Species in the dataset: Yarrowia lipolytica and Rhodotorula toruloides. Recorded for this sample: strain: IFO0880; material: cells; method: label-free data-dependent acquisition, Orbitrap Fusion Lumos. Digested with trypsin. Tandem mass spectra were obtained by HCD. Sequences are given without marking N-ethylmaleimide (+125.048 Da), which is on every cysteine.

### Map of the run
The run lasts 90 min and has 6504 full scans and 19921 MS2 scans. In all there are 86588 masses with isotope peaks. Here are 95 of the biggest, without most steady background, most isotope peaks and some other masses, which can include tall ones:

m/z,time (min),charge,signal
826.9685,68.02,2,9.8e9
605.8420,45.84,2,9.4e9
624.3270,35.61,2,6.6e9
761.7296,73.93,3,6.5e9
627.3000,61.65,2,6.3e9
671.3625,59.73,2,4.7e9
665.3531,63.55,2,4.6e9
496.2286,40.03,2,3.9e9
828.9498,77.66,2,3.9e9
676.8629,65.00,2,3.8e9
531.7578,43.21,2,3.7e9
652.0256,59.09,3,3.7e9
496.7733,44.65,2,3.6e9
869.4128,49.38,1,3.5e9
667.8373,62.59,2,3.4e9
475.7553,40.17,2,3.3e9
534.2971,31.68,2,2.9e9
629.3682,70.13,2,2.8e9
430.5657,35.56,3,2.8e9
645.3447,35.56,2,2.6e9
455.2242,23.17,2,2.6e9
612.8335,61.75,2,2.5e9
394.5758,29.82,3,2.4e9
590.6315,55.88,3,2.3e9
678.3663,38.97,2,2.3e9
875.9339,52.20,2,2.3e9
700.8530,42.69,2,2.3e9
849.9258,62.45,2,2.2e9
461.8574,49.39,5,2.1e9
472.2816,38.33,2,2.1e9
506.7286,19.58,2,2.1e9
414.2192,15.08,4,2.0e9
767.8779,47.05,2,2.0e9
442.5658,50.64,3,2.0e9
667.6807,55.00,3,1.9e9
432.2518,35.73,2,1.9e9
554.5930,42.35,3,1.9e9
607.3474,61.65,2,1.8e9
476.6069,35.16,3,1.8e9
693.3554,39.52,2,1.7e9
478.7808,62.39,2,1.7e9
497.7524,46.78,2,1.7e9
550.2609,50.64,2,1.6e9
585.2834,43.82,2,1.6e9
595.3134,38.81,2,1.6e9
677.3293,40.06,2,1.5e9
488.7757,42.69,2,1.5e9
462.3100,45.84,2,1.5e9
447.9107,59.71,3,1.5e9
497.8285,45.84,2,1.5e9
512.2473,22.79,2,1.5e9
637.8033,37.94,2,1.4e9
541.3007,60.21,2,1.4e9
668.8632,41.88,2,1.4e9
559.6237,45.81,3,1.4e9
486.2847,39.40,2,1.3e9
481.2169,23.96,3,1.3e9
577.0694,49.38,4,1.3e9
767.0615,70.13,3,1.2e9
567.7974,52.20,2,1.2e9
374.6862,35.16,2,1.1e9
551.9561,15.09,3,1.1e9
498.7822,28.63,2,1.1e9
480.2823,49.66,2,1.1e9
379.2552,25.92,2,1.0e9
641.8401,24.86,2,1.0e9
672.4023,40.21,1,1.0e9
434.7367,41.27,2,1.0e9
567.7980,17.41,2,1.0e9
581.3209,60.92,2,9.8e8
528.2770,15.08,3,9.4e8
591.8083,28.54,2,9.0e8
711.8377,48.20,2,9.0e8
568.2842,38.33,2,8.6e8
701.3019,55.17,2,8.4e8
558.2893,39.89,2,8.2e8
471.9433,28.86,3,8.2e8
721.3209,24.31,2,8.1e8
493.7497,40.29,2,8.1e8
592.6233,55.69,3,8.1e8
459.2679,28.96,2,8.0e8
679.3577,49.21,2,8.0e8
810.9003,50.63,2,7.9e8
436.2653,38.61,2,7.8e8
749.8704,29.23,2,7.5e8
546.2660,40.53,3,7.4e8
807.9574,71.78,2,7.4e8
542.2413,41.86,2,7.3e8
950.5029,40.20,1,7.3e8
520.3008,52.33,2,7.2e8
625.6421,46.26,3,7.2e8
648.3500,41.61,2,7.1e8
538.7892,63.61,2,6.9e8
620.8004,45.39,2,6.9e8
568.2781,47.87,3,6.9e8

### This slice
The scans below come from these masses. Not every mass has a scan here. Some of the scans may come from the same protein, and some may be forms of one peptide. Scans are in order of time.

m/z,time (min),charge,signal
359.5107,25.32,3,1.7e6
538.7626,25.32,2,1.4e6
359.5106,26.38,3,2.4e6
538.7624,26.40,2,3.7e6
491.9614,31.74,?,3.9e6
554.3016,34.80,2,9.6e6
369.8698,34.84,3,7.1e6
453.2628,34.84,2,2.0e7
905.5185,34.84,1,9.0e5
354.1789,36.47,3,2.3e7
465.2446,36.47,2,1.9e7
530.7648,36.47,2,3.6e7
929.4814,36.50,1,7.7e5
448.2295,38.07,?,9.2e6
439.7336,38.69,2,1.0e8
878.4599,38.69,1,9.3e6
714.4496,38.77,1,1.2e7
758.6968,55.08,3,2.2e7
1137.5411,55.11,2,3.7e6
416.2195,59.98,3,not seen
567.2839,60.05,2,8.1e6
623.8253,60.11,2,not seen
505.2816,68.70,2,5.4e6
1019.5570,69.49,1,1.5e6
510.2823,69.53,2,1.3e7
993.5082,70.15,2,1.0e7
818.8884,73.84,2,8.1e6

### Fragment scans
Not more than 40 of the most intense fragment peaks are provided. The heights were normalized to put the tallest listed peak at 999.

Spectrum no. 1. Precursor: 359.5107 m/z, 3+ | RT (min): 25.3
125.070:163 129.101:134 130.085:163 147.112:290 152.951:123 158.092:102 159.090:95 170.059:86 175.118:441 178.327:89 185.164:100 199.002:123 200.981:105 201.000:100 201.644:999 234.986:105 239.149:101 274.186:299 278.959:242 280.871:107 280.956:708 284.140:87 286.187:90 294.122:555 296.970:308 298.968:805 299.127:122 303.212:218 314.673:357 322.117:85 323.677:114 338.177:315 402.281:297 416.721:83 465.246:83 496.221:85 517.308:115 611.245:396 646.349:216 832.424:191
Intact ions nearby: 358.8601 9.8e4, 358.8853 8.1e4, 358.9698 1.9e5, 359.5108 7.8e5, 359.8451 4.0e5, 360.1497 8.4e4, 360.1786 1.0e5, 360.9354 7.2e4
Peak annotations:
  201.644 y3++
  611.245 b5-CH4SO+
  314.673 y5-H2O++
  338.177 parent-CH4SO+++
  402.281 y3+
  147.112 y1+
  303.212 y2+
  646.349 y5+
  832.424 y6+
  130.085 y1-NH3+
  129.101 y1-H2O+
  517.308 y4+
  323.677 y5++
  159.090 immonium W
  286.187 y2-NH3+
  465.246 y7++
  416.721 y6++
Possible identities: {"M(ox)PWEDVRK": "almost certain"}

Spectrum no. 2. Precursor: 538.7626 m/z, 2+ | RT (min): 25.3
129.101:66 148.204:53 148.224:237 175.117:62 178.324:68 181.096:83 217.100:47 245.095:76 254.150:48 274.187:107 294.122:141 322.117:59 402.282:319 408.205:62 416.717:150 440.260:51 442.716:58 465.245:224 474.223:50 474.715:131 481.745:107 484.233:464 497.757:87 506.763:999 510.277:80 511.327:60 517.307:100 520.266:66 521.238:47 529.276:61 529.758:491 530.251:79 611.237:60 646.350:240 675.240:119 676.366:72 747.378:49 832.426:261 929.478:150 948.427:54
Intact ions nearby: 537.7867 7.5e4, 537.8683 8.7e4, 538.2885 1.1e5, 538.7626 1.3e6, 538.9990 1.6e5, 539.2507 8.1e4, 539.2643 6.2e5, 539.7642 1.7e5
The same neutral mass as scan 1, at another charge and at about the same time. The peaks in common include scan 1's y3+, y4+, y5+, y6+, y6++ and y7++.
Peak annotations:
  506.763 parent-CH4SO++
  529.758 parent-H2O++
  402.282 y3+
  832.426 y6+
  646.350 y5+
  465.245 y7++
  416.717 y6++
  929.478 y7+
  675.240 b5+
  517.307 y4+
  181.096 b2-CH4SO+
  530.251 parent-NH3++
  245.095 b2+
  129.101 y1-H2O+
  408.205 y6-NH3++
  217.100 a2+
Possible identities: {"M(ox)PWEDVRK": "almost certain"}

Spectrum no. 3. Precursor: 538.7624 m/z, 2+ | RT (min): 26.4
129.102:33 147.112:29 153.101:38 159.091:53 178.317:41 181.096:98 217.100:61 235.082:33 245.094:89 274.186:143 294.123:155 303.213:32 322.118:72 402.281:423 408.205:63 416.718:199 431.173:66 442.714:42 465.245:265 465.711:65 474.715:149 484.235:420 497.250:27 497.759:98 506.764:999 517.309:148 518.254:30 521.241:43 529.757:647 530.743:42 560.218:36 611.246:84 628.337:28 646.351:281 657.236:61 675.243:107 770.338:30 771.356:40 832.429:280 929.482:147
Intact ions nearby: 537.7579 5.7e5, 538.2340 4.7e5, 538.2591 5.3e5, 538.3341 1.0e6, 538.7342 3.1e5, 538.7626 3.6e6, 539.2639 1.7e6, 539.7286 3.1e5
Same neutral mass as scan 1, in a different charge state. The peaks in common include that scan's y1+, y2+, y3+, y4+, y5+, y6+, y6++ and y7++.
Peak annotations:
  506.764 parent-CH4SO++
  529.757 parent-H2O++
  402.281 y3+
  646.351 y5+
  832.429 y6+
  465.245 y7++
  416.718 y6++
  517.309 y4+
  929.482 y7+
  675.243 b5+
  181.096 b2-CH4SO+
  245.094 b2+
  611.246 b5-CH4SO+
  431.173 b3+
  465.711 b7++
  408.205 y6-NH3++
  657.236 b5-H2O+
  217.100 a2+
  159.091 immonium W
  560.218 b4+
  129.102 y1-H2O+
  303.213 y2+
  147.112 y1+
  628.337 y5-H2O+
Possible identities: {"M(ox)PWEDVRK": "almost certain"}

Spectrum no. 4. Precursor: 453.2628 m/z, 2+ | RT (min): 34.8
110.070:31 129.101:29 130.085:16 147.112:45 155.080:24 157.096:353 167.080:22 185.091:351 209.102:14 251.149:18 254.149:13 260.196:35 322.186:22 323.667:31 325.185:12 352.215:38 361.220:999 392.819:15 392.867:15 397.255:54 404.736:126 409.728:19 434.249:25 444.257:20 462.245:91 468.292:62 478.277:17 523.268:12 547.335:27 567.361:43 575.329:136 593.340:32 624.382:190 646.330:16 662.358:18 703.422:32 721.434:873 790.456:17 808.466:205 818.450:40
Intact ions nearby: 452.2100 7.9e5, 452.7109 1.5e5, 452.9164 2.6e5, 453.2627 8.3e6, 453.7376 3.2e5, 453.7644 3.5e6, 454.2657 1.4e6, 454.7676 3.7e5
Peak annotations:
  361.220 y7++
  721.434 y7+
  157.096 a2+
  185.091 b2+
  808.466 y8+
  624.382 y6+
  575.329 int. PGVAHL
  404.736 y8++
  462.245 int. PGVAH
  468.292 y4+
  397.255 y3+
  147.112 y1+
  567.361 y5+
  260.196 y2+
  110.070 immonium H
  323.667 b7++
  129.101 y1-H2O+
  155.080 int. PG
  322.186 int. AHL
  167.080 b2-H2O+
  444.257 parent-H2O++
  251.149 int. HL
  790.456 y8-H2O+
  130.085 y1-NH3+
  646.330 b7+
  209.102 int. AH
  254.149 a3+
  325.185 int. PGVA
Possible identities: {"PSPGVAHLK": "almost certain"}

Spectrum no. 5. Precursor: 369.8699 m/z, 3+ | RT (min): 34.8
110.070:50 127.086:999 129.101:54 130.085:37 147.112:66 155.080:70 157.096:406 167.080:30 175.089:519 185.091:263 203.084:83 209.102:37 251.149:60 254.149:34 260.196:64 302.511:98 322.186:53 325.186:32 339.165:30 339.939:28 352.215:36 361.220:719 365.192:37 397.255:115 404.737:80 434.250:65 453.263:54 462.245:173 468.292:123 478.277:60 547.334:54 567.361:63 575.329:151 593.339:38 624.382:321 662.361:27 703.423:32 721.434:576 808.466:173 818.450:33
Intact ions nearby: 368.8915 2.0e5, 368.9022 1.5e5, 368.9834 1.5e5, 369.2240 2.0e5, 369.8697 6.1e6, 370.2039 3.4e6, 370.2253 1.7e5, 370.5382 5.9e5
Relative to scan 4, the neutral mass is about 202.08 Da heavier. The two peak together, so the shorter may have broken off the longer in the ion source. Shared peaks include scan 4's y3+, y4+, y5+, y6+, y7+, y7++, y8+ and y8++.
Peak annotations:
  127.086 int. PG-CO
  361.220 y7++
  721.434 y7+
  175.089 a2+
  157.096 int. GV
  624.382 y6+
  185.091 int. PS
  808.466 y8+
  462.245 int. PGVAH
  575.329 int. PGVAHL
  468.292 y4+
  397.255 y3+
  302.511 y9+++
  203.084 b2+
  404.737 y8++
  155.080 int. PG
  147.112 y1+
  260.196 y2+
  567.361 y5+
  251.149 int. HL
  453.263 y9++
  129.101 y1-H2O+
  322.186 int. AHL
  110.070 immonium H
  365.192 int. GVAH
  209.102 int. AH
  130.085 y1-NH3+
  254.149 int. PGV
  325.186 int. PGVA
  167.080 int. PS-H2O
  339.165 int. PSPG
Possible identities: {"AMPSPGVAHLK": "almost certain"}

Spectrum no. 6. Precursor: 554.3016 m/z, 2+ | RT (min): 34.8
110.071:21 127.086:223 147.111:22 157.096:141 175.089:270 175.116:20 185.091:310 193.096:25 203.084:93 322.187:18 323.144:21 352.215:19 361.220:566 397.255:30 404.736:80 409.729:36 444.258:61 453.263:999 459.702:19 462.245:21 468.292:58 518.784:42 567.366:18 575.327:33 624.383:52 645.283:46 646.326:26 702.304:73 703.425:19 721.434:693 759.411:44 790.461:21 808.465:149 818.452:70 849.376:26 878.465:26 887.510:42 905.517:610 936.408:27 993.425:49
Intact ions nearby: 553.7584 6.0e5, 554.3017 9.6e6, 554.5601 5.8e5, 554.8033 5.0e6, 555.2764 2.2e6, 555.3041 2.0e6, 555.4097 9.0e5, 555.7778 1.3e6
The same neutral mass as scan 5, at another charge and at about the same time. Recurring here: that scan's y4+, y5+, y6+, y7+, y7++, y8+, y8++ and y9++.
Peak annotations:
  453.263 y9++
  721.434 y7+
  905.517 y9+
  361.220 y7++
  185.091 int. PS
  175.089 a2+
  808.465 y8+
  157.096 int. GV
  203.084 b2+
  404.736 y8++
  444.258 y9-H2O++
  468.292 y4+
  624.383 y6+
  887.510 y9-H2O+
  518.784 y10++
  575.327 int. PGVAHL
  397.255 y3+
  147.111 y1+
  790.461 y8-H2O+
  110.071 immonium H
  462.245 int. PGVAH
  322.187 int. AHL
  567.366 y5+
Possible identities: {"AMPSPGVAHLK": "almost certain"}

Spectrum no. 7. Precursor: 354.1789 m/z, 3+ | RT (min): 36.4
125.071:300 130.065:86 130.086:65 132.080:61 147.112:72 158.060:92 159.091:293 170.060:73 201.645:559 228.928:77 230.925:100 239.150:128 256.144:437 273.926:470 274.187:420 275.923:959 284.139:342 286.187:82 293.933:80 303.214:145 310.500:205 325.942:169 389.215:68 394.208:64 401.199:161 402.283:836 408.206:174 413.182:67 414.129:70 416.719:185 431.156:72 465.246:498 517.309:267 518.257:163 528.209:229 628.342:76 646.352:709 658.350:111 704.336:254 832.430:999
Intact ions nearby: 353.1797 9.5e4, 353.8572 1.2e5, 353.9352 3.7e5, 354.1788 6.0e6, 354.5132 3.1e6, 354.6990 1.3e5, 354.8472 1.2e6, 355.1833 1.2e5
Compared with scan 3, the neutral mass is about 16.00 Da lighter. The peaks in common include scan 3's y1+, y2+, y3+, y4+, y5+, y6+, y6++ and y7++.
Peak annotations:
  832.430 y6+
  402.283 y3+
  646.352 y5+
  201.645 y3++
  465.246 y7++
  256.144 int. PW-CO
  284.139 int. PW
  159.091 immonium W
  517.309 y4+
  528.209 int. PWED
  310.500 y7+++
  416.719 y6++
  408.206 y6-NH3++
  303.214 y2+
  286.187 y2-NH3+
  628.342 y5-H2O+
  147.112 y1+
  431.156 int. WED
  413.182 int. PWE
  130.086 y1-NH3+
Possible identities: {"MPWEDVRK": "almost certain"}

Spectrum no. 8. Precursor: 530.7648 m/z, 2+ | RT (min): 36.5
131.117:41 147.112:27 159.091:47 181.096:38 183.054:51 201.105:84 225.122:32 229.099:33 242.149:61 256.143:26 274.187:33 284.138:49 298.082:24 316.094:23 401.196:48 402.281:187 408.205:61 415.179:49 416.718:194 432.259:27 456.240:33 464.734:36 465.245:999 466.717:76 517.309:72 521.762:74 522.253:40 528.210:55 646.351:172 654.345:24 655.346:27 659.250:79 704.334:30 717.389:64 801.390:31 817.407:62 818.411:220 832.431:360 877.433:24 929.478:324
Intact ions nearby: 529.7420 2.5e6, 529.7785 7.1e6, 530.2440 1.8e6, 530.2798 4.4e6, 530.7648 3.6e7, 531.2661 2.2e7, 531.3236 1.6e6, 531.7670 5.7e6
Same neutral mass as scan 7, in a different charge state and at about the same time. Shared peaks include scan 7's y1+, y3+, y4+, y5+, y6+, y6++ and y7++.
Peak annotations:
  465.245 y7++
  832.431 y6+
  929.478 y7+
  416.718 y6++
  402.281 y3+
  646.351 y5+
  201.105 a2+
  659.250 b5+
  521.762 parent-H2O++
  517.309 y4+
  408.205 y6-NH3++
  528.210 int. PWED
  284.138 int. PW
  415.179 b3+
  159.091 immonium W
  522.253 parent-NH3++
  229.099 b2+
  456.240 y7-H2O++
  147.112 y1+
  256.143 int. PW-CO
Possible identities: {"MPWEDVRK": "almost certain"}

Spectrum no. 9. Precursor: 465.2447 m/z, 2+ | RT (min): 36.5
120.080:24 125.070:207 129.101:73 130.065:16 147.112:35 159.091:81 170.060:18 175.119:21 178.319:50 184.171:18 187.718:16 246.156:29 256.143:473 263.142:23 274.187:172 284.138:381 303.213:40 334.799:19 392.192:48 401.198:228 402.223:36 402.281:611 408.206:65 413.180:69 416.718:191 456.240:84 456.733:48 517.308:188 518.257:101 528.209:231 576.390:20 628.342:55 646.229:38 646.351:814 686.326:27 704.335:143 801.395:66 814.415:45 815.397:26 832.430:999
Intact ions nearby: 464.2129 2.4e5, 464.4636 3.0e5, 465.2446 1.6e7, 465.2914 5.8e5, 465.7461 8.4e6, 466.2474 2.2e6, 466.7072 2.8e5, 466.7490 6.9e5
Against scan 7, this peptide measures about 131.04 Da lighter. The two peak together, so the shorter may have broken off the longer in the ion source. The peaks in common include scan 7's y1+, y2+, y3+, y4+, y5+, y6+ and y6++.
Peak annotations:
  832.430 y6+
  646.351 y5+
  402.281 y3+
  256.143 a2+
  284.138 b2+
  528.209 b4+
  416.718 y6++
  517.308 y4+
  456.240 parent-H2O++
  159.091 immonium W
  129.101 y1-H2O+
  413.180 b3+
  408.206 y6-NH3++
  628.342 y5-H2O+
  392.192 b6++
  456.733 parent-NH3++
  814.415 y6-H2O+
  303.213 y2+
  147.112 y1+
  815.397 y6-NH3+
Possible identities: {"PWEDVRK": "almost certain"}

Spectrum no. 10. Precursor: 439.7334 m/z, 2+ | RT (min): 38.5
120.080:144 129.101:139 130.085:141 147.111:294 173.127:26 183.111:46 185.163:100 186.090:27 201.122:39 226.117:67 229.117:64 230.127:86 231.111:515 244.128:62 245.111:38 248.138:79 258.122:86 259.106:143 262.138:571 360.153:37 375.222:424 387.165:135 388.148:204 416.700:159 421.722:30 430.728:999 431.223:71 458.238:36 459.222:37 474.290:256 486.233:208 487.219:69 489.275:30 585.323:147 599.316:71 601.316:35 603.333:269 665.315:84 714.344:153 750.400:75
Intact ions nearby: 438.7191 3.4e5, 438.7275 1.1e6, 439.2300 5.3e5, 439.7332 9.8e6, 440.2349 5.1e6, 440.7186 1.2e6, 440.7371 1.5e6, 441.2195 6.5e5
Peak annotations:
  430.728 parent-H2O++
  262.138 y2+
  375.222 y3+
  147.111 y1+
  603.333 y5+
  474.290 y4+
  486.233 b4-H2O+
  388.148 b3-NH3+
  714.344 b6-H2O+
  585.323 y5-H2O+
  120.080 immonium F
  259.106 b2-NH3+
  130.085 y1-NH3+
  129.101 y1-H2O+
  387.165 b3-H2O+
  258.122 b2-H2O+
  248.138 a2+
  750.400 y6+
  431.223 parent-NH3++
  599.316 b5-H2O+
  487.219 b4-NH3+
  229.117 int. EV
  244.128 y2-H2O+
  201.122 int. EV-CO
  245.111 y2-NH3+
Possible identities: {"QFEVIDK": "almost certain"}

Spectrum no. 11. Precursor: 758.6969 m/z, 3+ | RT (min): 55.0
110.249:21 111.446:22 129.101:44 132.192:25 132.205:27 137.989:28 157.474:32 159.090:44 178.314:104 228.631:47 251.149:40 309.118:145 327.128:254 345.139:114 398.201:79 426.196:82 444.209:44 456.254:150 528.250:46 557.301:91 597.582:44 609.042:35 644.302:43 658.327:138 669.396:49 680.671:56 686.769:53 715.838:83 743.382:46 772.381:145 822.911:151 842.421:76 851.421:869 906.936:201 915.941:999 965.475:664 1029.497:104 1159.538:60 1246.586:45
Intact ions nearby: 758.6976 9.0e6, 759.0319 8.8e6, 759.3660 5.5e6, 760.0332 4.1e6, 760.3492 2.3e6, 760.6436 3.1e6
Peak annotations:
  915.941 y16++
  851.421 y15++
  965.475 y17++
  327.128 b3-H2O+
  906.936 y16-H2O++
  822.911 y14++
  456.254 y4+
  772.381 y13++
  658.327 y11++
  345.139 b3+
  1029.497 y18++
  557.301 y5+
  715.838 y12++
  426.196 b4-H2O+
  842.421 y15-H2O++
  1159.538 y10+
  228.631 y4++
  743.382 y6+
  159.090 immonium W
  444.209 b4+
Possible identities: {"ESQVEGTLDRPSTMWTPPSR": "almost certain"}

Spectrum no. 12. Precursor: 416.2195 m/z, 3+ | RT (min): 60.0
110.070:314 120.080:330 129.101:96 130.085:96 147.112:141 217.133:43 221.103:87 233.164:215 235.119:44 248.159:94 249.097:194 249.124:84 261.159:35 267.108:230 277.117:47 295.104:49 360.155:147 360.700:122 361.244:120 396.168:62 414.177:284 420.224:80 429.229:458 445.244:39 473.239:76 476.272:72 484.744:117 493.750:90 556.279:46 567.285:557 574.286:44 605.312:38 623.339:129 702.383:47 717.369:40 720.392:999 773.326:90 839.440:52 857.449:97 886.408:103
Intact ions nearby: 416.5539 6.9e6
Peak annotations:
  720.392 y6+
  567.285 y9++
  429.229 y7++
  120.080 immonium F
  110.070 immonium H
  414.177 int. FEH
  267.108 int. EH
  233.164 a2+
  249.097 int. EH-H2O
  360.155 int. PFD
  147.112 y1+
  623.339 y5+
  360.700 y6++
  361.244 y3+
  484.744 y8-H2O++
  886.408 b7+
  857.449 y7+
  130.085 y1-NH3+
  129.101 y1-H2O+
  248.159 y2+
  493.750 y8++
  249.124 int. FE-CO
  420.224 y7-H2O++
  473.239 int. PFDL
  476.272 y4+
  396.168 int. FEH-H2O
  839.440 y7-H2O+
  702.383 y6-H2O+
  277.117 int. FE
  235.119 int. HP
  574.286 int. PFDLT
  261.159 b2+
Possible identities: {"LFEHPFDLTK": "almost certain"}

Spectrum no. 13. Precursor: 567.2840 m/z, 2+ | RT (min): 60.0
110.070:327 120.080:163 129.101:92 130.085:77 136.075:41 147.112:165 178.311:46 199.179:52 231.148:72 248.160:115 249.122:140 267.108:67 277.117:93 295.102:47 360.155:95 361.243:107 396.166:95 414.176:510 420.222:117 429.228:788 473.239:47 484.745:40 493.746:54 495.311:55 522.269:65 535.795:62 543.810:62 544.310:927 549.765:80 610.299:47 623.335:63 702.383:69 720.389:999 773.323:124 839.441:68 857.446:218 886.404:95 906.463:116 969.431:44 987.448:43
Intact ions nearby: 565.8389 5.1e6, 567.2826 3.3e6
Against scan 12, this peptide measures about 113.08 Da lighter. Recurring here: scan 12's y1+, y2+, y3+, y5+, y6+, y7+, y7++ and y8++. Shifted by that mass: scan 12's b7+ to 773.323 (b6+ here).
Peak annotations:
  720.389 y6+
  429.228 y7++
  414.176 b3+
  110.070 immonium H
  857.446 y7+
  147.112 y1+
  120.080 immonium F
  249.122 a2+
  773.323 b6+
  420.222 y7-H2O++
  248.160 y2+
  361.243 y3+
  396.166 b3-H2O+
  360.155 int. PFD
  886.404 b7+
  277.117 b2+
  129.101 y1-H2O+
  130.085 y1-NH3+
  702.383 y6-H2O+
  839.441 y7-H2O+
  267.108 int. EH
  623.335 y5+
  493.746 y8++
  473.239 int. PFDL
  987.448 b8+
  484.745 y8-H2O++
Possible identities: {"FEHPFDLTK": "almost certain"}

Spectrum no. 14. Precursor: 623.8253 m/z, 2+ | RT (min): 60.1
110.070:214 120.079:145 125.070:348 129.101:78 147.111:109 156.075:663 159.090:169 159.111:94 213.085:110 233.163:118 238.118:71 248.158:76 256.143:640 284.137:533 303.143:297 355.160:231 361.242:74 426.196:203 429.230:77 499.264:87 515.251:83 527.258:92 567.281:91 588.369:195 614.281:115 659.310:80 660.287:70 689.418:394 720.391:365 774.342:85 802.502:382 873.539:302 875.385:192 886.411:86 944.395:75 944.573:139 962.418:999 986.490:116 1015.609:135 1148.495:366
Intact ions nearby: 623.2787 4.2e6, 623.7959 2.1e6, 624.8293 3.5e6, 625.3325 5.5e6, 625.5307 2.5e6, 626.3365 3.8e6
Same neutral mass as scan 12, at another charge and at about the same time. The peaks in common include that scan's b7+, y1+, y2+, y3+, y6+, y7++ and y9++.
Peak annotations:
  720.391 y6+
  110.070 immonium H
  120.079 immonium F
  233.163 a2+
  986.490 y8+
  147.111 y1+
  527.258 b4+
  567.281 y9++
  499.264 a4+
  886.411 b7+
  129.101 y1-H2O+
  429.230 y7++
  248.158 y2+
  361.242 y3+
Possible identities: {"LFEHPFDLTK": "almost certain"}
Probable second peptide in the scan: ETAAALTGLSLAK, 2+, precursor 623.35. Ions: y6+ 588.369, y7+ 689.418, y8+ 802.502, y9+ 873.539, y10+ 944.573, y11+ 1015.609

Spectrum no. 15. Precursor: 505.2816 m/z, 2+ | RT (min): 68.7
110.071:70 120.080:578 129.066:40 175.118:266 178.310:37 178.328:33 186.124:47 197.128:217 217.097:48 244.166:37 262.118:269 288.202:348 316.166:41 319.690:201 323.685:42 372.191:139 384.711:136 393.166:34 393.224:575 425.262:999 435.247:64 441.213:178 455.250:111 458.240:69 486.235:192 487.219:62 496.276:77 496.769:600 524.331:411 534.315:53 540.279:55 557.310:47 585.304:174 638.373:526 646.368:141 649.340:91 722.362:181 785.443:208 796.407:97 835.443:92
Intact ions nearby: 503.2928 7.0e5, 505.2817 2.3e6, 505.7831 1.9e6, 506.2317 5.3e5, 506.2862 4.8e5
Peak annotations:
  425.262 y3+
  496.769 parent-NH3++
  120.080 immonium F
  393.224 y6++
  638.373 y5+
  524.331 y4+
  288.202 y2+
  262.118 int. FN
  175.118 y1+
  197.128 a2+
  785.443 y6+
  319.690 y5++
  486.235 b4+
  722.362 b6+
  585.304 b5+
  372.191 b3+
  384.711 y6-NH3++
  835.443 b7+
  496.276 parent-H2O++
  110.071 immonium H
  458.240 a4+
  557.310 a5+
Possible identities: {"(pyro)-QIFNVHLR": "almost certain"}

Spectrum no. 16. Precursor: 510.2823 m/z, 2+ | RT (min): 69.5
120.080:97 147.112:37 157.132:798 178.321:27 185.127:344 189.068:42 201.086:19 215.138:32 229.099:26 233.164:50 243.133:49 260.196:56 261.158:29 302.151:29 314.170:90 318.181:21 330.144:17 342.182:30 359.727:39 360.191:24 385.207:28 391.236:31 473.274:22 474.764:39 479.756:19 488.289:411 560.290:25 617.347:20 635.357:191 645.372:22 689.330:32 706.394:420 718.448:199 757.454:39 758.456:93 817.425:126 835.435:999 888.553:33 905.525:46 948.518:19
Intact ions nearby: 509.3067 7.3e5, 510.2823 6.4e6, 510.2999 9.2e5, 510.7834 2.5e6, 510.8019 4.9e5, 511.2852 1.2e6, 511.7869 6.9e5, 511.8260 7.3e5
Peak annotations:
  835.435 y7+
  157.132 a2+
  706.394 y6+
  488.289 y4+
  185.127 b2+
  635.357 y5+
  817.425 y7-H2O+
  120.080 immonium F
  314.170 b3+
  260.196 y2+
  243.133 int. LE
  474.764 y8++
  147.112 y1+
  215.138 int. LE-CO
  391.236 y3+
  342.182 int. PML
  385.207 b4+
  229.099 int. PM
  318.181 y5++
  948.518 y8+
  201.086 int. EA
Possible identities: {"ALEAFPMLK": "almost certain"}

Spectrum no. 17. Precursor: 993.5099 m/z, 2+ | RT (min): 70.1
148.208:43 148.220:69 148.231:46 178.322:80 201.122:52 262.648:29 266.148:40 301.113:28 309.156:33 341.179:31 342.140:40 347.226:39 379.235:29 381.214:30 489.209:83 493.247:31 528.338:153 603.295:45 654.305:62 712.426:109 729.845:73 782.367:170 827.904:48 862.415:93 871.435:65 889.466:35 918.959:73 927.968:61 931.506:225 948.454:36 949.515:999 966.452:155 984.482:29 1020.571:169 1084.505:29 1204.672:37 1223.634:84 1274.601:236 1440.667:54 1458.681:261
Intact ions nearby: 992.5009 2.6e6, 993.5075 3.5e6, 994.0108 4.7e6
Peak annotations:
  1458.681 b14+
  1274.601 b12+
  782.367 b7+
  1020.571 y10+
  966.452 b9+
  528.338 y5+
  712.426 y7+
  862.415 b17-H2O++
  729.845 b14++
  918.959 b18-H2O++
  871.435 b17++
  654.305 b6+
  927.968 b18++
  1440.667 b14-H2O+
  201.122 int. SL
  827.904 b16++
  1204.672 y12+
  948.454 b9-H2O+
  309.156 int. PPN
  341.179 b3+
  381.214 int. PSPV
Possible identities: {"KPDPSEQPSPPNPSPVSLL": "almost certain"}

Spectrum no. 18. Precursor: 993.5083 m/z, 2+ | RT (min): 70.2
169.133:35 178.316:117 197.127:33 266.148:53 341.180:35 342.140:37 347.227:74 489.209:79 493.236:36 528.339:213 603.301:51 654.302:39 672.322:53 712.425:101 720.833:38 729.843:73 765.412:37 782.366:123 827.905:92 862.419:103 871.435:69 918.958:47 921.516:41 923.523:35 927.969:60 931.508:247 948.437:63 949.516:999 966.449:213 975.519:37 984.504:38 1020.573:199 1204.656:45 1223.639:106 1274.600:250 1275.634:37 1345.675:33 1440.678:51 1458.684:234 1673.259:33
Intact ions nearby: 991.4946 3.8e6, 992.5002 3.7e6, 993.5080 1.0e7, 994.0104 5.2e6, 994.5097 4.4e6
Same precursor as scan 17 and at about the same time. The peaks in common include that scan's b14+, b14++, b16++, b18++, y5+, y7+, y10+ and y12+.
Peak annotations:
  1274.600 b12+
  1458.684 b14+
  966.449 b9+
  528.339 y5+
  1020.573 y10+
  782.366 b7+
  862.419 b17-H2O++
  712.425 y7+
  827.905 b16++
  729.843 b14++
  948.437 b9-H2O+
  927.969 b18++
  1440.678 b14-H2O+
  918.958 b18-H2O++
  1204.656 y12+
  654.302 b6+
  720.833 b14-H2O++
  984.504 parent-H2O++
  341.180 b3+
  923.523 y9+
  169.133 int. PV-CO
  197.127 int. PV
Possible identities: {"KPDPSEQPSPPNPSPVSLL": "almost certain"}

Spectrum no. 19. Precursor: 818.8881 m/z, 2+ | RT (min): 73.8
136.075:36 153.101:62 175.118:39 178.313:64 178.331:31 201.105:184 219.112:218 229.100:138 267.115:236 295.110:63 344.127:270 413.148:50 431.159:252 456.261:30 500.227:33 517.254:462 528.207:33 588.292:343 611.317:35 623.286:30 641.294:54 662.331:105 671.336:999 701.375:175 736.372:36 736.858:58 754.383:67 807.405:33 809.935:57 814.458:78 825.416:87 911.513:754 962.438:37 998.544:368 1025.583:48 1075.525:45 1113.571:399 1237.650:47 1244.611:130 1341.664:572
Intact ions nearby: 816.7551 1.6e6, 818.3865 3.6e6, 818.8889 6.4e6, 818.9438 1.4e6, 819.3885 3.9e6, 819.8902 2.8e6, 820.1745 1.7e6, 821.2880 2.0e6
Peak annotations:
  671.336 y13++
  911.513 y9+
  1341.664 y13+
  517.254 y5+
  1113.571 y11+
  998.544 y10+
  588.292 y6+
  344.127 int. PMD
  431.159 int. PMDS
  267.115 a2+
  201.105 int. MP-CO
  701.375 y7+
  229.100 int. MP
  1244.611 y12+
  662.331 y13-H2O++
  814.458 y8+
  295.110 b2+
  736.858 y14++
  641.294 int. PMDSPL
  175.118 y1+
  136.075 immonium Y
  500.227 y5-NH3+
  456.261 y9++
Possible identities: {"YMPMDSPLLAPGGMR as its M+1 isotope": "almost certain"}

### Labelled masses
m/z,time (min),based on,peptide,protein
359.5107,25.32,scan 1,M(ox)PWEDVRK,histidine--tRNA ligase (A0A2T0AHM0)
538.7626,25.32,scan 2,M(ox)PWEDVRK,histidine--tRNA ligase (A0A2T0AHM0)
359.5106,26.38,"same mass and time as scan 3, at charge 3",M(ox)PWEDVRK,histidine--tRNA ligase (A0A2T0AHM0)
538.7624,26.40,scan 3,M(ox)PWEDVRK,histidine--tRNA ligase (A0A2T0AHM0)
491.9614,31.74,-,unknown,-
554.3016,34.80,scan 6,AMPSPGVAHLK,Serine/threonine-protein kinase (A0A511K9U1)
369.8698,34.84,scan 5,AMPSPGVAHLK,Serine/threonine-protein kinase (A0A511K9U1)
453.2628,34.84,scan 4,PSPGVAHLK,Serine/threonine-protein kinase (A0A511K9U1)
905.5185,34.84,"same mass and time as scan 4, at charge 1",PSPGVAHLK,Serine/threonine-protein kinase (A0A511K9U1)
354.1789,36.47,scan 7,MPWEDVRK,histidine--tRNA ligase (A0A2T0AHM0)
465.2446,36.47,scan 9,PWEDVRK,histidine--tRNA ligase (A0A2T0AHM0)
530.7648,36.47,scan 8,MPWEDVRK,histidine--tRNA ligase (A0A2T0AHM0)
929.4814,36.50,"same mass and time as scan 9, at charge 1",PWEDVRK,histidine--tRNA ligase (A0A2T0AHM0)
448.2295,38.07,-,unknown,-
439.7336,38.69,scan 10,QFEVIDK,histidine--tRNA ligase (A0A2T0AHM0)
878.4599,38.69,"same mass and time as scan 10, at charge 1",QFEVIDK,histidine--tRNA ligase (A0A2T0AHM0)
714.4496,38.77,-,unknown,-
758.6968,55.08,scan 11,ESQVEGTLDRPSTMWTPPSR,Glycerol-3-phosphate dehydrogenase (A0A0K3CQV9)
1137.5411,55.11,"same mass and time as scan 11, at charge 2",ESQVEGTLDRPSTMWTPPSR,Glycerol-3-phosphate dehydrogenase (A0A0K3CQV9)
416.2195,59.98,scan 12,LFEHPFDLTK,RHTO0S06e08042g1_1 (A0A061B2R3)
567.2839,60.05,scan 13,FEHPFDLTK,RHTO0S06e08042g1_1 (A0A061B2R3)
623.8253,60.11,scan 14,LFEHPFDLTK,RHTO0S06e08042g1_1 (A0A061B2R3)
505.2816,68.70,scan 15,(pyro)-QIFNVHLR,Proteophosphoglycan ppg4 (A0A0K3C7B6)
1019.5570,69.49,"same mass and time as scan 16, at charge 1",ALEAFPMLK,Glycerol-3-phosphate dehydrogenase (A0A0K3CQV9)
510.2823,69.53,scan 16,ALEAFPMLK,Glycerol-3-phosphate dehydrogenase (A0A0K3CQV9)
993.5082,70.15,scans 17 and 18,KPDPSEQPSPPNPSPVSLL,Proteophosphoglycan ppg4 (A0A0K3C7B6)
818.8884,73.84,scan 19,YMPMDSPLLAPGGMR as its M+1 isotope,Serine/threonine-protein kinase (A0A511K9U1)

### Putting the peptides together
- Scans 1, 2, 3, 7, 8, 9 and 10: 3 peptides of histidine--tRNA ligase (AAT19DRAFT_8575, A0A2T0AHM0). These scans cover residues 279-286 and 523-529 of its 582 residues.
- Scans 4, 5, 6 and 19: 3 peptides of Serine/threonine-protein kinase (Rt10032_c01g0241, A0A511K9U1). These scans cover residues 475-500 of its 654 residues.
- Scans 11 and 16: 2 peptides of Glycerol-3-phosphate dehydrogenase (FGENESH: predicted gene_14.256, A0A0K3CQV9). These scans cover residues 2-21 and 232-240 of its 1351 residues.
- Scans 12, 13 and 14: 2 peptides of RHTO0S06e08042g1_1 (RHTO0S_06e08042g, A0A061B2R3). These scans cover residues 35-44 of its 355 residues.
- Scans 15, 17 and 18: 2 peptides of Proteophosphoglycan ppg4 (FGENESH: predicted gene_2.624, A0A0K3C7B6). These scans cover residues 136-154 and 515-522 of its 955 residues.